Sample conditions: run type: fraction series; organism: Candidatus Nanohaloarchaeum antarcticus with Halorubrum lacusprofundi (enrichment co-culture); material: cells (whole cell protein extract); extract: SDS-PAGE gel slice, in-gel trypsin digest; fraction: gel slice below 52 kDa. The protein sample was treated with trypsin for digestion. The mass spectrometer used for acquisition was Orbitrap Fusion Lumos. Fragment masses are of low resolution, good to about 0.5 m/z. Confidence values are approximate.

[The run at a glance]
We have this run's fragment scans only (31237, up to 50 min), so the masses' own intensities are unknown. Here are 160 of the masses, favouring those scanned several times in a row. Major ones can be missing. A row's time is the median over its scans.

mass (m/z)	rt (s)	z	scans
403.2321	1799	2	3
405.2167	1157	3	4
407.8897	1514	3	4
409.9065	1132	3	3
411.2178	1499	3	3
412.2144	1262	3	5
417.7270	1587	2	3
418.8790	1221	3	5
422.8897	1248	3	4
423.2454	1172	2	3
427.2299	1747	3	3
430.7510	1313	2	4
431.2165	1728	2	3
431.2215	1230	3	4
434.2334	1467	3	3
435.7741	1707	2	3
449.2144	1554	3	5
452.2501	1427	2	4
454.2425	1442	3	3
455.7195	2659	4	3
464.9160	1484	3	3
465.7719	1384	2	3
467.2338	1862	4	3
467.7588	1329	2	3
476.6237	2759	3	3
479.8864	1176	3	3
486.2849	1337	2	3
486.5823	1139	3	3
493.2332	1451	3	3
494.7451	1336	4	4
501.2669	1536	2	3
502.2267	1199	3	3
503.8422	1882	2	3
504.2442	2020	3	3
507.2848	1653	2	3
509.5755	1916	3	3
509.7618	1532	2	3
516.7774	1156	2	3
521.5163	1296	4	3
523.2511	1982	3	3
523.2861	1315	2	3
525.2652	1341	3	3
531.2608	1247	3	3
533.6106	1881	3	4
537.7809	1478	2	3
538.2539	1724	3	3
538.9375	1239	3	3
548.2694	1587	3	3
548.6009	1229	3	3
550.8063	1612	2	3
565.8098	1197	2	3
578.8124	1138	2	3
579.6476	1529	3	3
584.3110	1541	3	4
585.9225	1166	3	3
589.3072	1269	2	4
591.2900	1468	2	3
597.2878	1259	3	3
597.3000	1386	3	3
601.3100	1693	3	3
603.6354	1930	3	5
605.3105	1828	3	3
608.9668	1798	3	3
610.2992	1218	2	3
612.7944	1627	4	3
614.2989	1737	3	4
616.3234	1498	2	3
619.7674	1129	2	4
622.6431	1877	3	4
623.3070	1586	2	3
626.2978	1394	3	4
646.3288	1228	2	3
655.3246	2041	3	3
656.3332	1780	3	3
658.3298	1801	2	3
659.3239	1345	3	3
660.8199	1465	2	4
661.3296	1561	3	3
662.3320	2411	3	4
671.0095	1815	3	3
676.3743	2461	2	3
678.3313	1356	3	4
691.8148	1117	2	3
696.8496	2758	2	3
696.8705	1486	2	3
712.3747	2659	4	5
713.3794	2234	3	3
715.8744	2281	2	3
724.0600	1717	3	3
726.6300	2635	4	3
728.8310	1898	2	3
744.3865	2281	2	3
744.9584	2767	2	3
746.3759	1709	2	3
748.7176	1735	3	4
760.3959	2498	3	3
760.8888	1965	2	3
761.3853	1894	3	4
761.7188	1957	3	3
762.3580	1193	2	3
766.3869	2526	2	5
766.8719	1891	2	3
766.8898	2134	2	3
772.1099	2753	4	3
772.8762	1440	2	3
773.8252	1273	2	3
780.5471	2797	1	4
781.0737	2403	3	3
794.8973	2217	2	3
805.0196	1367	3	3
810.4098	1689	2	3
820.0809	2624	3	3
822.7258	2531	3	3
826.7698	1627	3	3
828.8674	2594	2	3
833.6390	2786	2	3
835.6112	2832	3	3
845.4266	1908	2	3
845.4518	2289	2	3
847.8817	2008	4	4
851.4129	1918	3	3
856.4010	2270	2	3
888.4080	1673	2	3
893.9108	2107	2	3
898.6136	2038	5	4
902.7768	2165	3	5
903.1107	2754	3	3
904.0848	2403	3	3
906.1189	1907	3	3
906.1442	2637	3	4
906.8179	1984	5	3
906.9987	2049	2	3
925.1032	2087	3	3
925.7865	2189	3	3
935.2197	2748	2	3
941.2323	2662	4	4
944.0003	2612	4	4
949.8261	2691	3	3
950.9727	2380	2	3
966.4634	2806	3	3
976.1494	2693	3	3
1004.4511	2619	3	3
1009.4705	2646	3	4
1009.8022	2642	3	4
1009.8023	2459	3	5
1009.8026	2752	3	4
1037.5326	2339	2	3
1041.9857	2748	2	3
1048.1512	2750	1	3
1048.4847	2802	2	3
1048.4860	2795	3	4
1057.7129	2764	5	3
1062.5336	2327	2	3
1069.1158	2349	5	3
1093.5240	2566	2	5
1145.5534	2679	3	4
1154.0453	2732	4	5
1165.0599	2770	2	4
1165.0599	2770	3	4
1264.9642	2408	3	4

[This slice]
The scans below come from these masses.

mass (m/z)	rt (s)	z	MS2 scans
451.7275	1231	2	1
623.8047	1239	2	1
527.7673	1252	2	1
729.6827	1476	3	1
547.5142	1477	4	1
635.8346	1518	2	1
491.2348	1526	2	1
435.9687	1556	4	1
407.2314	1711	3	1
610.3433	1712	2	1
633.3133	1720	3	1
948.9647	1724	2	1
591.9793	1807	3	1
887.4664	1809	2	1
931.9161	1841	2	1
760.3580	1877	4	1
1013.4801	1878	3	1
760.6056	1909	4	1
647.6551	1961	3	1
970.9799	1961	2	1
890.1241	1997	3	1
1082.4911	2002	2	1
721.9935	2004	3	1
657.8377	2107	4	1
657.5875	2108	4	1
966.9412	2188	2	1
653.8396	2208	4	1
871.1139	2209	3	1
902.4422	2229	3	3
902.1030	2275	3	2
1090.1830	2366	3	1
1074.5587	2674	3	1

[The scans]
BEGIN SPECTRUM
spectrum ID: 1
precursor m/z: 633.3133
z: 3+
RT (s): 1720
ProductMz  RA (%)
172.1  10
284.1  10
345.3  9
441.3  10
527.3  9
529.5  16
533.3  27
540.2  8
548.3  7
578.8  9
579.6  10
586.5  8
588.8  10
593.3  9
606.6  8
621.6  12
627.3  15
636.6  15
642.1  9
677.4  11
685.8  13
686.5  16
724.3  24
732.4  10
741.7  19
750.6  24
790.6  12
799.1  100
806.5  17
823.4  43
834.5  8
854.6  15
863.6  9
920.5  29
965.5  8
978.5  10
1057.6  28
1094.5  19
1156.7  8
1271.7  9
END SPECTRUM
Peptide call: GNEPEVDVHNGYQIAVR as its M+1 isotope - 99%
Annotated peaks:
b2: 172.1
b3-NH3: 284.1
y3: 345.3
y4-NH3: 441.3
b5: 527.3
y9^2: 529.5
y14^3: 533.3
y10^2: 578.8
y5: 586.5
y11^2: 636.6
y12^2: 685.8
b7-NH3: 724.3
y6-NH3: 732.4
y13^2: 750.6
y14^2: 799.1
y7: 806.5
y15-H2O^2: 854.6
y15^2: 863.6
y8 or y16^2: 920.5
y9: 1057.6
y10: 1156.7
y11: 1271.7

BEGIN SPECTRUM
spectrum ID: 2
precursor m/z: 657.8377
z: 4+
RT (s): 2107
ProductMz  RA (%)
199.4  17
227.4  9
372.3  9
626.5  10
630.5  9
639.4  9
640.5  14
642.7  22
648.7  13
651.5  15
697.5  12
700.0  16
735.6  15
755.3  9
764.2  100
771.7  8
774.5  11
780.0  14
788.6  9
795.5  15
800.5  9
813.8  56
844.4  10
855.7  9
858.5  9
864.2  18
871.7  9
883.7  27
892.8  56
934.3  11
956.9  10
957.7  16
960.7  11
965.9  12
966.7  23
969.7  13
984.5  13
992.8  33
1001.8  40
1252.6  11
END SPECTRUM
Peptide call: LLGGDGLAM(ox)GTVGADFGGYREWLKK as its M+1 isotope - 90%
Annotated peaks:
b2: 227.4
b7: 626.5
b8: 697.5
y11^2 or y19-H2O^3: 700.0
y12^2: 735.6
y13^2: 764.2
y14^2: 813.8
b9: 844.4
y15^2: 864.2
y16^2: 892.8
y17-H2O^2: 956.9
y17^2: 965.9
b11-H2O: 984.5
y18-H2O^2: 992.8
y18^2: 1001.8

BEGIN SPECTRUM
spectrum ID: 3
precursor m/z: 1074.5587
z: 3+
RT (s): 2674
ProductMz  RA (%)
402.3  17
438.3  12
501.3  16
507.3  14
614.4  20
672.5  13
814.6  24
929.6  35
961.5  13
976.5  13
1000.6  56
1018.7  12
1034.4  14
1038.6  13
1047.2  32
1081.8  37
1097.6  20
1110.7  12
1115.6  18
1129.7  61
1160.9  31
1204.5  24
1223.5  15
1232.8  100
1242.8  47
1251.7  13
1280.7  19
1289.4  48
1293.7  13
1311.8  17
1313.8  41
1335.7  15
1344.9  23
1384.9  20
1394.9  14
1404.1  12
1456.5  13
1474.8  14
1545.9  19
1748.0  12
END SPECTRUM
Peptide call: ALATVSVGDAETPVYFSEAALEADTVLVINR - 90%
Annotated peaks:
y3: 402.3
b5-H2O: 438.3
y4: 501.3
y5: 614.4
y7: 814.6
y8: 929.6
y9: 1000.6
b21^2: 1047.2
b12-H2O: 1097.6
b12: 1115.6
y10: 1129.7
b24^2 or y22^2: 1204.5
y11: 1242.8
b14-H2O: 1293.7
b14: 1311.8
y12: 1313.8
y13: 1384.9
b15: 1474.8
y16: 1748.0

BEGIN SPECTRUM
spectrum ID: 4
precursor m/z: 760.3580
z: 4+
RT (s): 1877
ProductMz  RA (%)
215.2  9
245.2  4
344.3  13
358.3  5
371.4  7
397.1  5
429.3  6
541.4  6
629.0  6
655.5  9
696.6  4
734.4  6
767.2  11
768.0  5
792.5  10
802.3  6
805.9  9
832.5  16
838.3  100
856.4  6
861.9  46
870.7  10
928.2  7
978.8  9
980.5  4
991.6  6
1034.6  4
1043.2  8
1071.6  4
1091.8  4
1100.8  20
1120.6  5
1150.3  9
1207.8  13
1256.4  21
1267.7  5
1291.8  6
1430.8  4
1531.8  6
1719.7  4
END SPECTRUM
Peptide call: VDEIAPDVDETDHATYFEQAHNGIPVR - 99%
Annotated peaks:
b2: 215.2
b3: 344.3
y3: 371.4
y7^2: 397.1
a4: 429.3
y5: 541.4
y6: 655.5
y19^3: 734.4
y7: 792.5
y14^2: 802.3
y15^2: 870.7
y16^2: 928.2
y17^2: 978.8
y26^3: 980.5
y9: 991.6
y18^2: 1043.2
y19-H2O^2: 1091.8
y19^2: 1100.8
y10: 1120.6
y20^2: 1150.3
y21^2: 1207.8
y22^2: 1256.4
y11: 1267.7
y23^2: 1291.8
y12: 1430.8
y13: 1531.8

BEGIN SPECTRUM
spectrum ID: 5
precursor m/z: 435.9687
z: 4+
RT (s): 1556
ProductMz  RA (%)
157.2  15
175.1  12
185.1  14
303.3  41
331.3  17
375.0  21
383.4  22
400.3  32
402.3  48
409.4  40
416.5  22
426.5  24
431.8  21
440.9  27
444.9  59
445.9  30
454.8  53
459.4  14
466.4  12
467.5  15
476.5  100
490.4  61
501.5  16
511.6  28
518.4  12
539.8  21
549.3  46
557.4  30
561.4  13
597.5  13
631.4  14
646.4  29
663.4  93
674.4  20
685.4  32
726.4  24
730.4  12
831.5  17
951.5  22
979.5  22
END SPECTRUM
Peptide call: LHSHSVSC(cam)AVNFVQR - 99%
Annotated peaks:
y1-H2O: 157.2
y1: 175.1
y2: 303.3
b6^2: 331.3
b7^2: 375.0
y3: 402.3
precursor-H2O^4: 431.8
b8^2: 454.8
b9^2: 490.4
b10^2: 539.8
y4: 549.3
y5-NH3: 646.4
y5: 663.4
b7-H2O: 730.4
b9: 979.5

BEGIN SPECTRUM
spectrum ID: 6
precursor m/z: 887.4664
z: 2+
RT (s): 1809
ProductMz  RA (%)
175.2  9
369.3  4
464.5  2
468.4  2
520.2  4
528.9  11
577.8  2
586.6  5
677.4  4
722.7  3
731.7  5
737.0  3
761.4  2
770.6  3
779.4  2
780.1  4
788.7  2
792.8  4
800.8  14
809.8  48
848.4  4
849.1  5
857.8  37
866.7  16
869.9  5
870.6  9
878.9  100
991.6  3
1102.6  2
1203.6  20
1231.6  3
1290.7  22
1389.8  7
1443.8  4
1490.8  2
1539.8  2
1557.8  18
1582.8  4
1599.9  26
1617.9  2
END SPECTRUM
Peptide call: GVPGYEDEVREIVRR - 99%
Annotated peaks:
y1: 175.2
y7^2: 464.5
y8^2: 528.9
y9^2: 586.6
b14^2 or y13-H2O^2: 800.8
y13^2: 809.8
precursor-H2O^2: 878.9
b10: 1102.6
a11: 1203.6
b11: 1231.6
b13: 1443.8
b14-NH3: 1582.8
b14: 1599.9
y13: 1617.9

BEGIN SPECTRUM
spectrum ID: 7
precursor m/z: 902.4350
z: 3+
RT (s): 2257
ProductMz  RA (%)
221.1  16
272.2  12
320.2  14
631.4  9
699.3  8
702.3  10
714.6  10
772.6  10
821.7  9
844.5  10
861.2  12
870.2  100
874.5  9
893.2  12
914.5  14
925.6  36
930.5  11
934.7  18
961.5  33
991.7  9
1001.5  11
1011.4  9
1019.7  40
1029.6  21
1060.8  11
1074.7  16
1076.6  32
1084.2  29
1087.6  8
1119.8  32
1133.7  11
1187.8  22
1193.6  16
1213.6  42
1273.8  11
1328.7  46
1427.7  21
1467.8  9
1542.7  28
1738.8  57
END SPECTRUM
Peptide call: GYVFAEGLEPVDVDHDSNEFLVPR as its M+1 isotope - 99%
Annotated peaks:
b2: 221.1
y2: 272.2
b3: 320.2
y5: 631.4
y12^2: 714.6
y14^2: 821.7
y15^2: 870.2
y7: 874.5
y16-H2O^2: 925.6
y16^2: 934.7
y8: 961.5
y18^2: 1019.7
y9: 1076.6
y19^2: 1084.2
y20^2: 1119.8
y10: 1213.6
y11: 1328.7
y12: 1427.7
y13: 1542.7
y15: 1738.8

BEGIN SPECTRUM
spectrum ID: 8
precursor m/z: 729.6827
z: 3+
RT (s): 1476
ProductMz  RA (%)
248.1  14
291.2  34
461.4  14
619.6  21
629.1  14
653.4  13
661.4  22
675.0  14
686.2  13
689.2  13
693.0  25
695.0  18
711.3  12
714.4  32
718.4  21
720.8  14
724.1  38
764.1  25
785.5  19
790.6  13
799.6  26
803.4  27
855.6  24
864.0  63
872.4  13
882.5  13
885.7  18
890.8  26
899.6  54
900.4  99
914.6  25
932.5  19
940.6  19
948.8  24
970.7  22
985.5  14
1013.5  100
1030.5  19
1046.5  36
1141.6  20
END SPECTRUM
Peptide call: SC(cam)LTHDGEIKNEAAAEAVKGS - 99%
Annotated peaks:
b2: 248.1
y3: 291.2
y5: 461.4
b11-H2O^2: 619.6
y7: 661.4
b12^2: 693.0
b6: 714.4
precursor-H2O^3: 724.1
b14^2: 764.1
y9-H2O: 785.5
b15-H2O^2: 790.6
b15^2: 799.6
y9: 803.4
a8: 872.4
b17^2: 899.6
b8: 900.4
y10: 932.5
y19^2: 970.7
a9: 985.5
b9: 1013.5
y11: 1046.5
b10: 1141.6

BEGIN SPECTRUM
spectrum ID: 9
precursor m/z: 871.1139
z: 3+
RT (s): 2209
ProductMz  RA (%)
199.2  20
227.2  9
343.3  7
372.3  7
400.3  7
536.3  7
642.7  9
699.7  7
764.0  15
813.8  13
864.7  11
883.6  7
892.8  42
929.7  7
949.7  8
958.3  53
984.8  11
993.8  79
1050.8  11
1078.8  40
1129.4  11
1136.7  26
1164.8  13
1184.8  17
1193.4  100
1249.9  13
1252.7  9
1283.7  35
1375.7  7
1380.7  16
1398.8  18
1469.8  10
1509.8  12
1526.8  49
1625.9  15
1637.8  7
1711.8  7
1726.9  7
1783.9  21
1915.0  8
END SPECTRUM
Peptide call: LLGGDGLAMGTVGADFGGYREWLKK - 99%
Annotated peaks:
a2: 199.2
b2: 227.2
y5-H2O^2: 343.3
y10^2: 642.7
y13^2: 764.0
y14^2: 813.8
y16-H2O^2: 883.6
y16^2: 892.8
y17-NH3^2: 949.7
y17^2: 958.3
y18-H2O^2 or y18-NH3^2: 984.8
y18^2: 993.8
y20^2: 1078.8
y9: 1136.7
y22^2: 1164.8
y23-NH3^2: 1184.8
y23^2: 1193.4
y24^2: 1249.9
y10: 1283.7
y11-H2O: 1380.7
y11: 1398.8
y12: 1469.8
y13-NH3: 1509.8
y13: 1526.8
y14: 1625.9
y15: 1726.9
y16: 1783.9
y17: 1915.0

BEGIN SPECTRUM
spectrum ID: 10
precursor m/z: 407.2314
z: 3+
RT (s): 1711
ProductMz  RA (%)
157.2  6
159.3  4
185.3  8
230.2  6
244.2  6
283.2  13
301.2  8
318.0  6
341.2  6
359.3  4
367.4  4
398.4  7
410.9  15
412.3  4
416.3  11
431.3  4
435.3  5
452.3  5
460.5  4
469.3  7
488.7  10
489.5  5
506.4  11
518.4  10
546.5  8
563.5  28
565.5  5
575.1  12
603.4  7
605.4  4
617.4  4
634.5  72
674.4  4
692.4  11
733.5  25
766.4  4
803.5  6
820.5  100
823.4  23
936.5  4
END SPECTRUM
Peptide call: AGDGVSVAFIRK - 99%
Annotated peaks:
b4-H2O: 283.2
b4: 301.2
y6^2: 367.4
y3-H2O: 398.4
y7^2: 410.9
y3: 416.3
y8^2: 460.5
b6-H2O: 469.3
y9^2: 488.7
y10^2: 546.5
y4: 563.5
y11^2: 575.1
y5-NH3: 617.4
y5: 634.5
y6: 733.5
y7: 820.5

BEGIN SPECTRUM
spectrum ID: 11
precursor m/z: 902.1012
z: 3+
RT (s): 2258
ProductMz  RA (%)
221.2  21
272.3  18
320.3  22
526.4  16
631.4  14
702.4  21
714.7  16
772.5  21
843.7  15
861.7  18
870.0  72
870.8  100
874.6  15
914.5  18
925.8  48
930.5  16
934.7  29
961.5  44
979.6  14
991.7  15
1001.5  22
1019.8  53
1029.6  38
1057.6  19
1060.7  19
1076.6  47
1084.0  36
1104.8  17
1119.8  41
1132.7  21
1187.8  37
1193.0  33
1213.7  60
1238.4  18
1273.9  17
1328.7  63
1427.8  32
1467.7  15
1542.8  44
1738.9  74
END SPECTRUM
Peptide call: GYVFAEGLEPVDVDHDSNEFLVPR - 99%
Annotated peaks:
b2: 221.2
y2: 272.3
b3: 320.3
y5: 631.4
y12^2: 714.7
y15^2: 870.0
y7: 874.6
y16^2: 934.7
y8: 961.5
y18^2: 1019.8
y9: 1076.6
y19^2: 1084.0
y20^2: 1119.8
y21^2: 1193.0
y10: 1213.7
y11: 1328.7
y12: 1427.8
y13: 1542.8
y15: 1738.9

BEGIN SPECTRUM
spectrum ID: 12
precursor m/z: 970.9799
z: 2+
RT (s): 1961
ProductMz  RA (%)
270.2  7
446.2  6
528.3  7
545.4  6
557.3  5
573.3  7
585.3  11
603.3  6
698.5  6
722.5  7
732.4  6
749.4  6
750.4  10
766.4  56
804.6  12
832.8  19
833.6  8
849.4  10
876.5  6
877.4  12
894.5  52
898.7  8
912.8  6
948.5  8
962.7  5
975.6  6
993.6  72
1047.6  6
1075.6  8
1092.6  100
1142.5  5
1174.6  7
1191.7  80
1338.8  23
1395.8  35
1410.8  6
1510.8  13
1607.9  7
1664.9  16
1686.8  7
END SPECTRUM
Peptide call: FEGPDGFVVVQPREEHV - 99%
Annotated peaks:
b5-H2O: 528.3
b6-H2O: 585.3
b6: 603.3
y12^2: 698.5
a7: 722.5
b7-H2O: 732.4
y6-NH3: 749.4
b7: 750.4
y6: 766.4
y14^2: 804.6
y15^2: 832.8
b8: 849.4
y7-H2O: 876.5
y7-NH3: 877.4
y7: 894.5
b9: 948.5
y8-H2O: 975.6
y8: 993.6
b10: 1047.6
y9-NH3: 1075.6
y9: 1092.6
y10-NH3: 1174.6
y10: 1191.7
y11: 1338.8
y12: 1395.8
b13-H2O: 1410.8
y13: 1510.8
y14: 1607.9
y15: 1664.9
b15: 1686.8

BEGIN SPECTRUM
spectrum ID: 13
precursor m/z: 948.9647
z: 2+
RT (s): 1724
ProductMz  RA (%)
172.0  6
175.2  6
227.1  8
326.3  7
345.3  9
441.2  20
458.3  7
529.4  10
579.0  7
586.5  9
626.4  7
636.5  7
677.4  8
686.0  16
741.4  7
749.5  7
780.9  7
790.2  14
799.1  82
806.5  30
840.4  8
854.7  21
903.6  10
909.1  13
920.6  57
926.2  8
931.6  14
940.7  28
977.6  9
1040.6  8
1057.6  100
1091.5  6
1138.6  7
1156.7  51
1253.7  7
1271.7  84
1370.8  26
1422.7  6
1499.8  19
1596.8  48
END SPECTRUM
Peptide call: GNEPEVDVHNGYQIAVR - 99%
Annotated peaks:
b2: 172.0
y1: 175.2
y3: 345.3
y4-NH3: 441.2
y4: 458.3
y9^2: 529.4
y10^2: 579.0
y5: 586.5
b6: 626.4
y11^2: 636.5
y12^2: 686.0
b7: 741.4
y6: 749.5
y14-H2O^2: 790.2
y14^2: 799.1
y7: 806.5
b8: 840.4
y15-H2O^2: 854.7
y8-NH3: 903.6
y8: 920.6
b9: 977.6
y9-NH3: 1040.6
y9: 1057.6
b10: 1091.5
y10-H2O: 1138.6
y10: 1156.7
y11-H2O: 1253.7
y11: 1271.7
y12: 1370.8
b13-NH3: 1422.7
y13: 1499.8
y14: 1596.8

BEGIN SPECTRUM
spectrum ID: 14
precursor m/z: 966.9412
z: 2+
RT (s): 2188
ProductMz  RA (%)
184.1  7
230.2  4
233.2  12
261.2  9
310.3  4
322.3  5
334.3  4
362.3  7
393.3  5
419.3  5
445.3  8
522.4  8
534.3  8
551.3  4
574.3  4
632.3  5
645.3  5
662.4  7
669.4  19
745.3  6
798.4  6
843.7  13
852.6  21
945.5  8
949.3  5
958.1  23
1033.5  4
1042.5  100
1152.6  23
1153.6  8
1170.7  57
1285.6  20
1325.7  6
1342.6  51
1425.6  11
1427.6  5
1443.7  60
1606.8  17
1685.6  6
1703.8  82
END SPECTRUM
Peptide call: QTPYTGDQPFEFEAFR - 99%
Annotated peaks:
b2: 230.2
b3-NH3: 310.3
y2: 322.3
y3: 393.3
y4: 522.4
b5-NH3: 574.3
y5: 669.4
b7-H2O: 745.3
y6: 798.4
y14-H2O^2: 843.7
y14^2: 852.6
y7: 945.5
precursor-H2O^2: 958.1
y8: 1042.5
y9-H2O: 1152.6
y9: 1170.7
y10: 1285.6
y11-NH3: 1325.7
y11: 1342.6
y12-H2O: 1425.6
y12: 1443.7
y13: 1606.8
y14: 1703.8

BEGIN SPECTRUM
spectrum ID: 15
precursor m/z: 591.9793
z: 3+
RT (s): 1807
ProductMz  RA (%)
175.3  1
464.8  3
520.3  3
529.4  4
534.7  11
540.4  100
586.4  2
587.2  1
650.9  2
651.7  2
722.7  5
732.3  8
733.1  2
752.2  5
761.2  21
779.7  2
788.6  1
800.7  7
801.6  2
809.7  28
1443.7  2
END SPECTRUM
Peptide call: GVPGYEDEVREIVRR - 99%
Annotated peaks:
y13^3: 540.4
b13^2: 722.7
y11^2: 732.3
y12^2: 761.2
y13^2: 809.7
b13: 1443.7

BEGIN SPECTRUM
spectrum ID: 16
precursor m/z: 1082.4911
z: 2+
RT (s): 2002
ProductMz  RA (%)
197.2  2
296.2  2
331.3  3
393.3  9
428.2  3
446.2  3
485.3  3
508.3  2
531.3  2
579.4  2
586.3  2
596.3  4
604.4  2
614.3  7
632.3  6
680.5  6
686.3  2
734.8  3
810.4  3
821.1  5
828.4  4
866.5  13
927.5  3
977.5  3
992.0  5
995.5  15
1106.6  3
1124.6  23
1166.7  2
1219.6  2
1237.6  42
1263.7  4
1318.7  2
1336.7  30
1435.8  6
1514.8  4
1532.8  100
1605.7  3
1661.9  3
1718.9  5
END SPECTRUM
Peptide call: TGGDDGEPVVLEEGETADAFR - 99%
Annotated peaks:
b4: 331.3
y3: 393.3
b5-H2O: 428.2
b5: 446.2
b6-H2O: 485.3
y4: 508.3
y5: 579.4
a7: 604.4
b7-H2O: 614.3
b7: 632.3
y6: 680.5
b9-H2O: 810.4
b9: 828.4
y8: 866.5
b10: 927.5
y9-H2O: 977.5
y9: 995.5
y10-H2O: 1106.6
y10: 1124.6
y11-H2O: 1219.6
y11: 1237.6
y12-H2O: 1318.7
y12: 1336.7
y13: 1435.8
y14-H2O: 1514.8
y14: 1532.8
y15: 1661.9
y16: 1718.9

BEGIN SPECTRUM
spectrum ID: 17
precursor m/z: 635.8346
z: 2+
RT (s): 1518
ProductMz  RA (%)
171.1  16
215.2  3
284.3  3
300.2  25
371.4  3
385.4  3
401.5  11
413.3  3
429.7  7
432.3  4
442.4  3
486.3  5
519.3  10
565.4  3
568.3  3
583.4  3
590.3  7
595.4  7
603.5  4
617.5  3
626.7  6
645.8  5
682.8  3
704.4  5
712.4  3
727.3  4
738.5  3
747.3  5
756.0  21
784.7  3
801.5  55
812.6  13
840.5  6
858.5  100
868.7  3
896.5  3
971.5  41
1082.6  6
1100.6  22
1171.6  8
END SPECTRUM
Peptide call: VAELGPNASGVEK - 99%
Annotated peaks:
b2: 171.1
b3: 300.2
a4: 385.4
y8^2: 401.5
b4: 413.3
y9^2: 429.7
y4: 432.3
a5: 442.4
y10^2: 486.3
y5: 519.3
y6: 590.3
y7: 704.4
y8: 801.5
y9-H2O: 840.5
y9: 858.5
b10: 896.5
y10: 971.5
y11-H2O: 1082.6
y11: 1100.6
y12: 1171.6

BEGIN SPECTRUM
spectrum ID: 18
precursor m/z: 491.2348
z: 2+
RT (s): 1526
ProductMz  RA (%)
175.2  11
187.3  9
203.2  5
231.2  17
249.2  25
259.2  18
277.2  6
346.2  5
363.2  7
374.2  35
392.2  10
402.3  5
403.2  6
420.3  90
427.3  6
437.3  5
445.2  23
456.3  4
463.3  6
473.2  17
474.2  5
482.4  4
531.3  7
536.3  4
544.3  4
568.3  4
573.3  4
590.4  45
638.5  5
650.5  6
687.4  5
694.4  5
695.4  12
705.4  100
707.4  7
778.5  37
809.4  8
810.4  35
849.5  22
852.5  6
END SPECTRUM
Peptide call: EFDVAGSTR - 95%
Annotated peaks:
y1: 175.2
a2: 249.2
b2-H2O or y2-NH3: 259.2
b2: 277.2
y3-NH3: 346.2
y3: 363.2
b3-H2O: 374.2
b3: 392.2
y4-H2O: 402.3
y4-NH3: 403.2
y4: 420.3
a4: 463.3
b4-H2O or y5-H2O: 473.2
precursor-H2O^2: 482.4
b5-H2O: 544.3
y6-NH3: 573.3
y6: 590.4
y7-H2O: 687.4
y7: 705.4
y8: 852.5

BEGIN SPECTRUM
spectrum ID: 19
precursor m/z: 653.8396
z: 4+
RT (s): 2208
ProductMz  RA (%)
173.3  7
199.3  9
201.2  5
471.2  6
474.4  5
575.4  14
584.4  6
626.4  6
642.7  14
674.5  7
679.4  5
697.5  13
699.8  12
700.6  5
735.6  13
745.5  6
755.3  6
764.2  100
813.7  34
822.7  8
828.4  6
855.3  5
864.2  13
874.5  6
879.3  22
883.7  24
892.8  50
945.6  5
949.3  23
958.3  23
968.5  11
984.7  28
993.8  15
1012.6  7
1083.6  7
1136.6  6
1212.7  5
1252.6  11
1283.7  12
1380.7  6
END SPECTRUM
Peptide call: LLGGDGLAMGTVGADFGGYREWLKK as its M+1 isotope - 99%
Annotated peaks:
a2: 199.3
b7: 626.4
y10^2: 642.7
b8-H2O: 679.4
b8: 697.5
y11^2: 699.8
y12^2: 735.6
y13^2: 764.2
y14^2: 813.7
b24^3: 822.7
b9: 828.4
y15^2: 864.2
y16-H2O^2: 883.7
y16^2: 892.8
y17-H2O^2: 949.3
y17^2: 958.3
b11-H2O: 968.5
y18-H2O^2: 984.7
y18^2: 993.8
y9: 1136.6
y10: 1283.7
y11-H2O: 1380.7

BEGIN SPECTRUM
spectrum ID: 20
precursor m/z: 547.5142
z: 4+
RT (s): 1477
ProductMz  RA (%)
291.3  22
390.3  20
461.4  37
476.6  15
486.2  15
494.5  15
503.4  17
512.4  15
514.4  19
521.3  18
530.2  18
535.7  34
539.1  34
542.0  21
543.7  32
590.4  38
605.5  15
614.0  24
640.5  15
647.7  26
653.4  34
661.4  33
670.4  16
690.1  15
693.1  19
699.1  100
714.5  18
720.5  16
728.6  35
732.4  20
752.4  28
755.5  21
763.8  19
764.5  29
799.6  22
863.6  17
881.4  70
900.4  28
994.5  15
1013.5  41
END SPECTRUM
The same neutral mass as scan 8, at another charge and at about the same time. The peaks in common include that scan's b8, b9, b12^2, b15^2, y3, y5 and y7.
Peptide call: SC(cam)LTHDGEIKNEAAAEAVKGS - 99%
Annotated peaks:
y3: 291.3
y4: 390.3
y5: 461.4
b13^3 or y15-H2O^3: 486.2
y6: 590.4
y19^3: 647.7
y7: 661.4
b12^2: 693.1
y8-H2O or b6: 714.5
b13^2: 728.6
y8: 732.4
b15^2: 799.6
y17^2: 863.6
b8: 900.4
b9: 1013.5

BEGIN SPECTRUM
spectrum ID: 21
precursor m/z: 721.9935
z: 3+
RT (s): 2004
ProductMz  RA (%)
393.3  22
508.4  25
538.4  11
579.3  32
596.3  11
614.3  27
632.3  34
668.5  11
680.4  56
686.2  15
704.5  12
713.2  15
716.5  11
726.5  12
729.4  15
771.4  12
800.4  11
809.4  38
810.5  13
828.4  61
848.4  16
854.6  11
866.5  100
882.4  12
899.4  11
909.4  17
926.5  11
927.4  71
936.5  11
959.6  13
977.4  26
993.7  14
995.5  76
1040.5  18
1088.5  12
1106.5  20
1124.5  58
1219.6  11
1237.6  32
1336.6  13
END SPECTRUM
The same neutral mass as scan 16, in a different charge state and at about the same time. Recurring here: scan 16's y4, y5, y6, y8, y9, y10, y11 and y12.
Peptide call: TGGDDGEPVVLEEGETADAFR - 99%
Annotated peaks:
y3: 393.3
y4: 508.4
y5: 579.3
b7-H2O: 614.3
b7: 632.3
y6: 680.4
b8: 729.4
a9: 800.4
y7: 809.4
y7 iso1: 810.5
b9: 828.4
y8-H2O: 848.4
y8: 866.5
b10-H2O: 909.4
b10: 927.4
y9-H2O: 977.4
y9: 995.5
b11: 1040.5
y10: 1124.5
y11-H2O: 1219.6
y11: 1237.6
y12: 1336.6

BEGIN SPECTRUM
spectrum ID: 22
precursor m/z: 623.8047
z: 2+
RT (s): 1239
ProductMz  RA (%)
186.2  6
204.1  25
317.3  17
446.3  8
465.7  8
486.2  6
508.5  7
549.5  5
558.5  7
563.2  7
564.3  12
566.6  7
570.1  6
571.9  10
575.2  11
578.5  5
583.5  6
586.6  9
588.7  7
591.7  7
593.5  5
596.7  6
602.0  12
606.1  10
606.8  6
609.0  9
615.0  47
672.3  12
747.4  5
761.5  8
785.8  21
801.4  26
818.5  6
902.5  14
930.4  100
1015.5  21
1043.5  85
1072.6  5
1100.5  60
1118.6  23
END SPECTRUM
Peptide call: unidentified

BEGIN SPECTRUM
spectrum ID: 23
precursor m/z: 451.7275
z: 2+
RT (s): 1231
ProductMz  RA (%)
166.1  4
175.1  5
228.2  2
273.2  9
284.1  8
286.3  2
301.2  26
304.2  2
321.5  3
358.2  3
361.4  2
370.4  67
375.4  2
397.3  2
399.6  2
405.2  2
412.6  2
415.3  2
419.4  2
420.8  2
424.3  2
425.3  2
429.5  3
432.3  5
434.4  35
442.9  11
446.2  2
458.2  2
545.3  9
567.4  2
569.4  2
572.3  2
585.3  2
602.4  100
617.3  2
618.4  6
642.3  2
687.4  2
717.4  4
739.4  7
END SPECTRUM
Peptide call: YHGLQER - 95%
Annotated peaks:
y1: 175.1
a2 or y4^2: 273.2
b2-NH3: 284.1
b2: 301.2
y2: 304.2
b3: 358.2
y6^2: 370.4
y3-NH3: 415.3
y3: 432.3
precursor-H2O^2: 442.9
y4: 545.3
y5-NH3: 585.3
y5: 602.4
y6: 739.4

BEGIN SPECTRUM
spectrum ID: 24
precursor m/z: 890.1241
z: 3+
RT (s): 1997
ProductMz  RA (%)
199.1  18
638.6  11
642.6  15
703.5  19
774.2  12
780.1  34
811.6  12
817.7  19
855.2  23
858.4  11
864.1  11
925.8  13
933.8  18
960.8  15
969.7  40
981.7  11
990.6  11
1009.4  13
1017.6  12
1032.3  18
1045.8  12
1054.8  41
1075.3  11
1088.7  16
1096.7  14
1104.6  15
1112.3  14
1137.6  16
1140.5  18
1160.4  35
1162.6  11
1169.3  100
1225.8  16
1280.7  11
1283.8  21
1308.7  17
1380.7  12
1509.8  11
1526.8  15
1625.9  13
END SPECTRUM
Peptide call: (cam)-LLGGDGLAMGTVGADFGGYREWLKK - 20%; else LLGGDGLAM(cam)GTVGADFGGYREWLKK - 10%; else LLGGD(cam)GLAMGTVGADFGGYREWLKK - 5%
Annotated peaks (best match):
y10^2: 642.6
y5: 703.5
y15-H2O^2: 855.2
y15^2: 864.1
y10: 1283.8
y11-H2O: 1380.7
y13-NH3: 1509.8
y13: 1526.8
y14: 1625.9

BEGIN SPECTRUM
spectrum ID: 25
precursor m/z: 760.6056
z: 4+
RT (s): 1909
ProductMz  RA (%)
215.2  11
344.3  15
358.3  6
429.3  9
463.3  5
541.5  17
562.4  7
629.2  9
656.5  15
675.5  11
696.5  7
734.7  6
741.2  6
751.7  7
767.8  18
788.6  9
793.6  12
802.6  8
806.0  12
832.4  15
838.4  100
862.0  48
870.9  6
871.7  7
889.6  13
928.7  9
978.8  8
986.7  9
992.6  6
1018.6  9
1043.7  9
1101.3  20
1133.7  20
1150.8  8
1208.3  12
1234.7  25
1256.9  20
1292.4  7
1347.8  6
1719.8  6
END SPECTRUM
Compared with scan 4, this peptide measures about 0.99 Da heavier. Shared peaks include that scan's y15^2, y16^2, y18^2, y19^2, y19^3, y20^2, y21^2 and y22^2.
Peptide call: VDEIAPDVDETDHATYFEQAHN(deam)GIPVR - 98%
Annotated peaks:
b2: 215.2
b3: 344.3
a4: 429.3
y5: 541.5
y6: 656.5
y18^3: 696.5
y19^3: 734.7
y20^3: 767.8
y7: 793.6
y14^2: 802.6
y21^3: 806.0
y22^3: 838.4
y23^3 or y15-H2O^2: 862.0
y15^2: 870.9
y16^2: 928.7
y9: 992.6
y18^2: 1043.7
y19^2: 1101.3
y20^2: 1150.8
y21^2: 1208.3
y22^2: 1256.9
y23^2: 1292.4

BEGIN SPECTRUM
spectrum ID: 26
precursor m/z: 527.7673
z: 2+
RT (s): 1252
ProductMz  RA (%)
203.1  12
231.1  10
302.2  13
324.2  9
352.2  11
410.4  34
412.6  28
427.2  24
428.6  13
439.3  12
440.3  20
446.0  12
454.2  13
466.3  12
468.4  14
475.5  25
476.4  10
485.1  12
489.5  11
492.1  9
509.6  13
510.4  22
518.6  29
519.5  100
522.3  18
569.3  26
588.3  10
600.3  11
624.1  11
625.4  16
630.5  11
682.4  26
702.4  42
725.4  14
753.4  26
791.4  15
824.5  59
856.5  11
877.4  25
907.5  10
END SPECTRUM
Peptide call: TEAALEHAGR - 99%
Annotated peaks:
a2: 203.1
b2: 231.1
b3: 302.2
y4: 440.3
b5-H2O or y9-H2O^2: 468.4
y5: 569.3
y6: 682.4
y7: 753.4
y8: 824.5

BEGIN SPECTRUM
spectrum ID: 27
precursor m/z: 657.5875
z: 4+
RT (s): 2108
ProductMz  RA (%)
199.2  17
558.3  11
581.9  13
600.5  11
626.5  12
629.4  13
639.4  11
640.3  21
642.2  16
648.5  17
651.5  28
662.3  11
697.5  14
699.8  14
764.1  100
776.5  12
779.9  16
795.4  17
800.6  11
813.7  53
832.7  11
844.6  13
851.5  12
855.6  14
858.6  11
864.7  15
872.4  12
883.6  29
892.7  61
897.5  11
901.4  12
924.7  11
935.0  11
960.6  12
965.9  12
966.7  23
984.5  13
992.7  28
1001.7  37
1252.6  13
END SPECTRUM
Compared with scan 9, this peptide measures about 16.00 Da heavier. The peaks in common include that scan's y13^2, y14^2 and y16^2. Shifted by that mass, divided by the ion's charge: scan 9's y17^2 to 965.9, y18^2 to 1001.7.
Peptide call: LLGGDGLAM(ox)GTVGADFGGYREWLKK - 90%
Annotated peaks:
a2: 199.2
b7: 626.5
b8: 697.5
y13^2: 764.1
y14^2: 813.7
b9: 844.6
y16-H2O^2 or b10-H2O: 883.6
y16^2: 892.7
b10: 901.4
y17^2: 965.9
b11-H2O: 984.5
y18-H2O^2: 992.7
y18^2: 1001.7

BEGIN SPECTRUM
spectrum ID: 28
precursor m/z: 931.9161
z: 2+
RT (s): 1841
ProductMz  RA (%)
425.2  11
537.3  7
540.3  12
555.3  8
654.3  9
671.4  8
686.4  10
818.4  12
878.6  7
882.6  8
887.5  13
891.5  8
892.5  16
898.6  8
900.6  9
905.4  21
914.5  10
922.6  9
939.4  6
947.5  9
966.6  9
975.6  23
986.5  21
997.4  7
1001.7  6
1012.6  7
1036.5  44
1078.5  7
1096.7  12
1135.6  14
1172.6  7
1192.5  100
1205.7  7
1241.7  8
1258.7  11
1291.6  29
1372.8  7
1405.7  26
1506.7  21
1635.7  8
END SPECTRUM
Peptide call: GAVETNVGVMSYDDYSR - 99%
Annotated peaks:
y3: 425.2
y4: 540.3
b6-NH3: 555.3
b7-NH3: 654.3
b7: 671.4
y6: 818.4
y7-H2O: 887.5
y7: 905.4
y8: 1036.5
y9: 1135.6
y10: 1192.5
y11: 1291.6
y12: 1405.7
y13: 1506.7
y14: 1635.7

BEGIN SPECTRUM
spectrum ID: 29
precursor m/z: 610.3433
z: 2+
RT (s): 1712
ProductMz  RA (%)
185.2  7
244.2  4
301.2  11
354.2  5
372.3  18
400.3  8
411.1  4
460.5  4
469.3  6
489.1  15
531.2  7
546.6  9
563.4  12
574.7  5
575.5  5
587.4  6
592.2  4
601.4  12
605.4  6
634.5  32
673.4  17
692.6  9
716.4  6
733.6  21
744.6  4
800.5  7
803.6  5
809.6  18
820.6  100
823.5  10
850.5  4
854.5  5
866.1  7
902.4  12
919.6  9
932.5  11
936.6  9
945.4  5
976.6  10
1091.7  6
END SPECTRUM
Same neutral mass as scan 10, at another charge and at about the same time. Shared peaks include that scan's b4, y4, y5, y6, y7, y8^2, y9^2 and y10^2.
Peptide call: AGDGVSVAFIRK - 99%
Annotated peaks:
b3: 244.2
b4: 301.2
a5: 372.3
b5: 400.3
y8^2: 460.5
b6-H2O: 469.3
y9^2: 489.1
y10^2: 546.6
y4: 563.4
precursor-H2O^2: 601.4
y5: 634.5
y6-NH3: 716.4
y6: 733.6
y7-NH3: 803.6
y7: 820.6
y8: 919.6
y9: 976.6
y10: 1091.7

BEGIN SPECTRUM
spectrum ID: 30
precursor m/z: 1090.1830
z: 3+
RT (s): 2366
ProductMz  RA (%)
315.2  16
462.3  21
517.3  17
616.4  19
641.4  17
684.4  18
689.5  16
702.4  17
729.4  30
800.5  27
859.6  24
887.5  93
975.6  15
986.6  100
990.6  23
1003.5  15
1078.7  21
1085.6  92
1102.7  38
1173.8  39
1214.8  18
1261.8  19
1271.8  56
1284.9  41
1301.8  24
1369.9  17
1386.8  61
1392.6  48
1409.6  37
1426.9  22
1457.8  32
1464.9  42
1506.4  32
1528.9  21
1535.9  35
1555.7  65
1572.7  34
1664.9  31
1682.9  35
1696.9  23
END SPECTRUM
Peptide call: QEGTSDEYVREDYPAAADGEVVSALVAAAER - 99%
Annotated peaks:
b3: 315.2
y5: 517.3
y6: 616.4
y7: 729.4
y8: 800.5
y9: 887.5
y10: 986.6
b18-H2O^2: 990.6
y11: 1085.6
y12: 1214.8
y24^2 or b24-H2O^2: 1261.8
y13: 1271.8
y14: 1386.8
b12-NH3: 1392.6
b12: 1409.6
y27^2: 1426.9
y15: 1457.8
y29^2: 1506.4
y16: 1528.9
b13-NH3: 1555.7
b13: 1572.7
y18: 1696.9

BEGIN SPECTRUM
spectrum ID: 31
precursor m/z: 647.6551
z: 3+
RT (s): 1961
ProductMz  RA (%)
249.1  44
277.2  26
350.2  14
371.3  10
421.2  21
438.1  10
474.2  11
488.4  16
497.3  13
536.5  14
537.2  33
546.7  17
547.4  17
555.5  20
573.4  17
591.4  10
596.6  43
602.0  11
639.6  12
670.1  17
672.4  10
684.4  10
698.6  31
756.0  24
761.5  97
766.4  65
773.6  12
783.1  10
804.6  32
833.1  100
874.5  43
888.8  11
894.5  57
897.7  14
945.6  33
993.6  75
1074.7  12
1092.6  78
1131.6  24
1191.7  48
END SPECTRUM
Same neutral mass as scan 12, in a different charge state and at about the same time. Recurring here: that scan's y6, y7, y8, y9, y10, y12^2, y14^2 and y15^2.
Peptide call: FEGPDGFVVVQPREEHV - 99%
Annotated peaks:
a2: 249.1
b2: 277.2
y8-H2O^2: 488.4
y8^2: 497.3
y9^2: 546.7
y10^2: 596.6
y11^2: 670.1
y12^2: 698.6
y13^2: 756.0
y6: 766.4
y14^2: 804.6
y15^2: 833.1
y7: 894.5
y16^2: 897.7
y8: 993.6
y9: 1092.6
y10: 1191.7

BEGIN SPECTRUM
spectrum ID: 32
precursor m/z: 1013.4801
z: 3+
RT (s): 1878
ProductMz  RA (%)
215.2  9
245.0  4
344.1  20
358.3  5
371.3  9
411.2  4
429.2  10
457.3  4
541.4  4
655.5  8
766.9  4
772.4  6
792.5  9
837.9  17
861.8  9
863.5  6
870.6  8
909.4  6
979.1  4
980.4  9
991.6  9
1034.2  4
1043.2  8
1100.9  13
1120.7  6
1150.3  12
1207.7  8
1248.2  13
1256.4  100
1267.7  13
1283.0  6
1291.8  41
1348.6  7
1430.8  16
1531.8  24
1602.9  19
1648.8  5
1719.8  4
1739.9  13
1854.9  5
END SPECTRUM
The same neutral mass as scan 4, at another charge and at about the same time. Shared peaks include that scan's y13, y15^2, y18^2, y19^2, y20^2, y21^2, y22^2 and y23^2.
Peptide call: VDEIAPDVDETDHATYFEQAHNGIPVR - 99%
Annotated peaks:
b2: 215.2
b3: 344.1
y3: 371.3
a4: 429.2
b4: 457.3
y5: 541.4
y6: 655.5
y7: 792.5
y22^3: 837.9
y8: 863.5
y15^2: 870.6
y9: 991.6
y18-H2O^2: 1034.2
y18^2: 1043.2
y19^2: 1100.9
y10: 1120.7
y20^2: 1150.3
y21^2: 1207.7
y22^2: 1256.4
y11: 1267.7
y23^2: 1291.8
y24^2: 1348.6
y12: 1430.8
y13: 1531.8
y14: 1602.9
y15: 1739.9
y16: 1854.9

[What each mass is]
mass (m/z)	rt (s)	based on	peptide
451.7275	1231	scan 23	YHGLQER
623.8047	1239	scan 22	unknown
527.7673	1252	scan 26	TEAALEHAGR
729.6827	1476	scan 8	SC(cam)LTHDGEIKNEAAAEAVKGS
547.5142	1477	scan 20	SC(cam)LTHDGEIKNEAAAEAVKGS
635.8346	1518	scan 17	VAELGPNASGVEK
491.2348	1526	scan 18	EFDVAGSTR
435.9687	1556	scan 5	LHSHSVSC(cam)AVNFVQR
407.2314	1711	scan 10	AGDGVSVAFIRK
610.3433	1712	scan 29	AGDGVSVAFIRK
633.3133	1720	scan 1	GNEPEVDVHNGYQIAVR as its M+1 isotope
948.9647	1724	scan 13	GNEPEVDVHNGYQIAVR
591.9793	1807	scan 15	GVPGYEDEVREIVRR
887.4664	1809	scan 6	GVPGYEDEVREIVRR
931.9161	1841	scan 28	GAVETNVGVMSYDDYSR
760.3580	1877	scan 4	VDEIAPDVDETDHATYFEQAHNGIPVR
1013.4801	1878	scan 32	VDEIAPDVDETDHATYFEQAHNGIPVR
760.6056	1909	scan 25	VDEIAPDVDETDHATYFEQAHN(deam)GIPVR
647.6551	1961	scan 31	FEGPDGFVVVQPREEHV
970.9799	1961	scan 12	FEGPDGFVVVQPREEHV
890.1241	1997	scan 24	(cam)-LLGGDGLAMGTVGADFGGYREWLKK (only a guess)
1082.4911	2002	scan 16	TGGDDGEPVVLEEGETADAFR
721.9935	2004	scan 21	TGGDDGEPVVLEEGETADAFR
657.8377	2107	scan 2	LLGGDGLAM(ox)GTVGADFGGYREWLKK as its M+1 isotope
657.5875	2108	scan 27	LLGGDGLAM(ox)GTVGADFGGYREWLKK
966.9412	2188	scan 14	QTPYTGDQPFEFEAFR
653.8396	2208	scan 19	LLGGDGLAMGTVGADFGGYREWLKK as its M+1 isotope
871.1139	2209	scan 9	LLGGDGLAMGTVGADFGGYREWLKK
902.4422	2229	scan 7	GYVFAEGLEPVDVDHDSNEFLVPR as its M+1 isotope
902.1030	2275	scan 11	GYVFAEGLEPVDVDHDSNEFLVPR
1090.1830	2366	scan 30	QEGTSDEYVREDYPAAADGEVVSALVAAAER
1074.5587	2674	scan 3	ALATVSVGDAETPVYFSEAALEADTVLVINR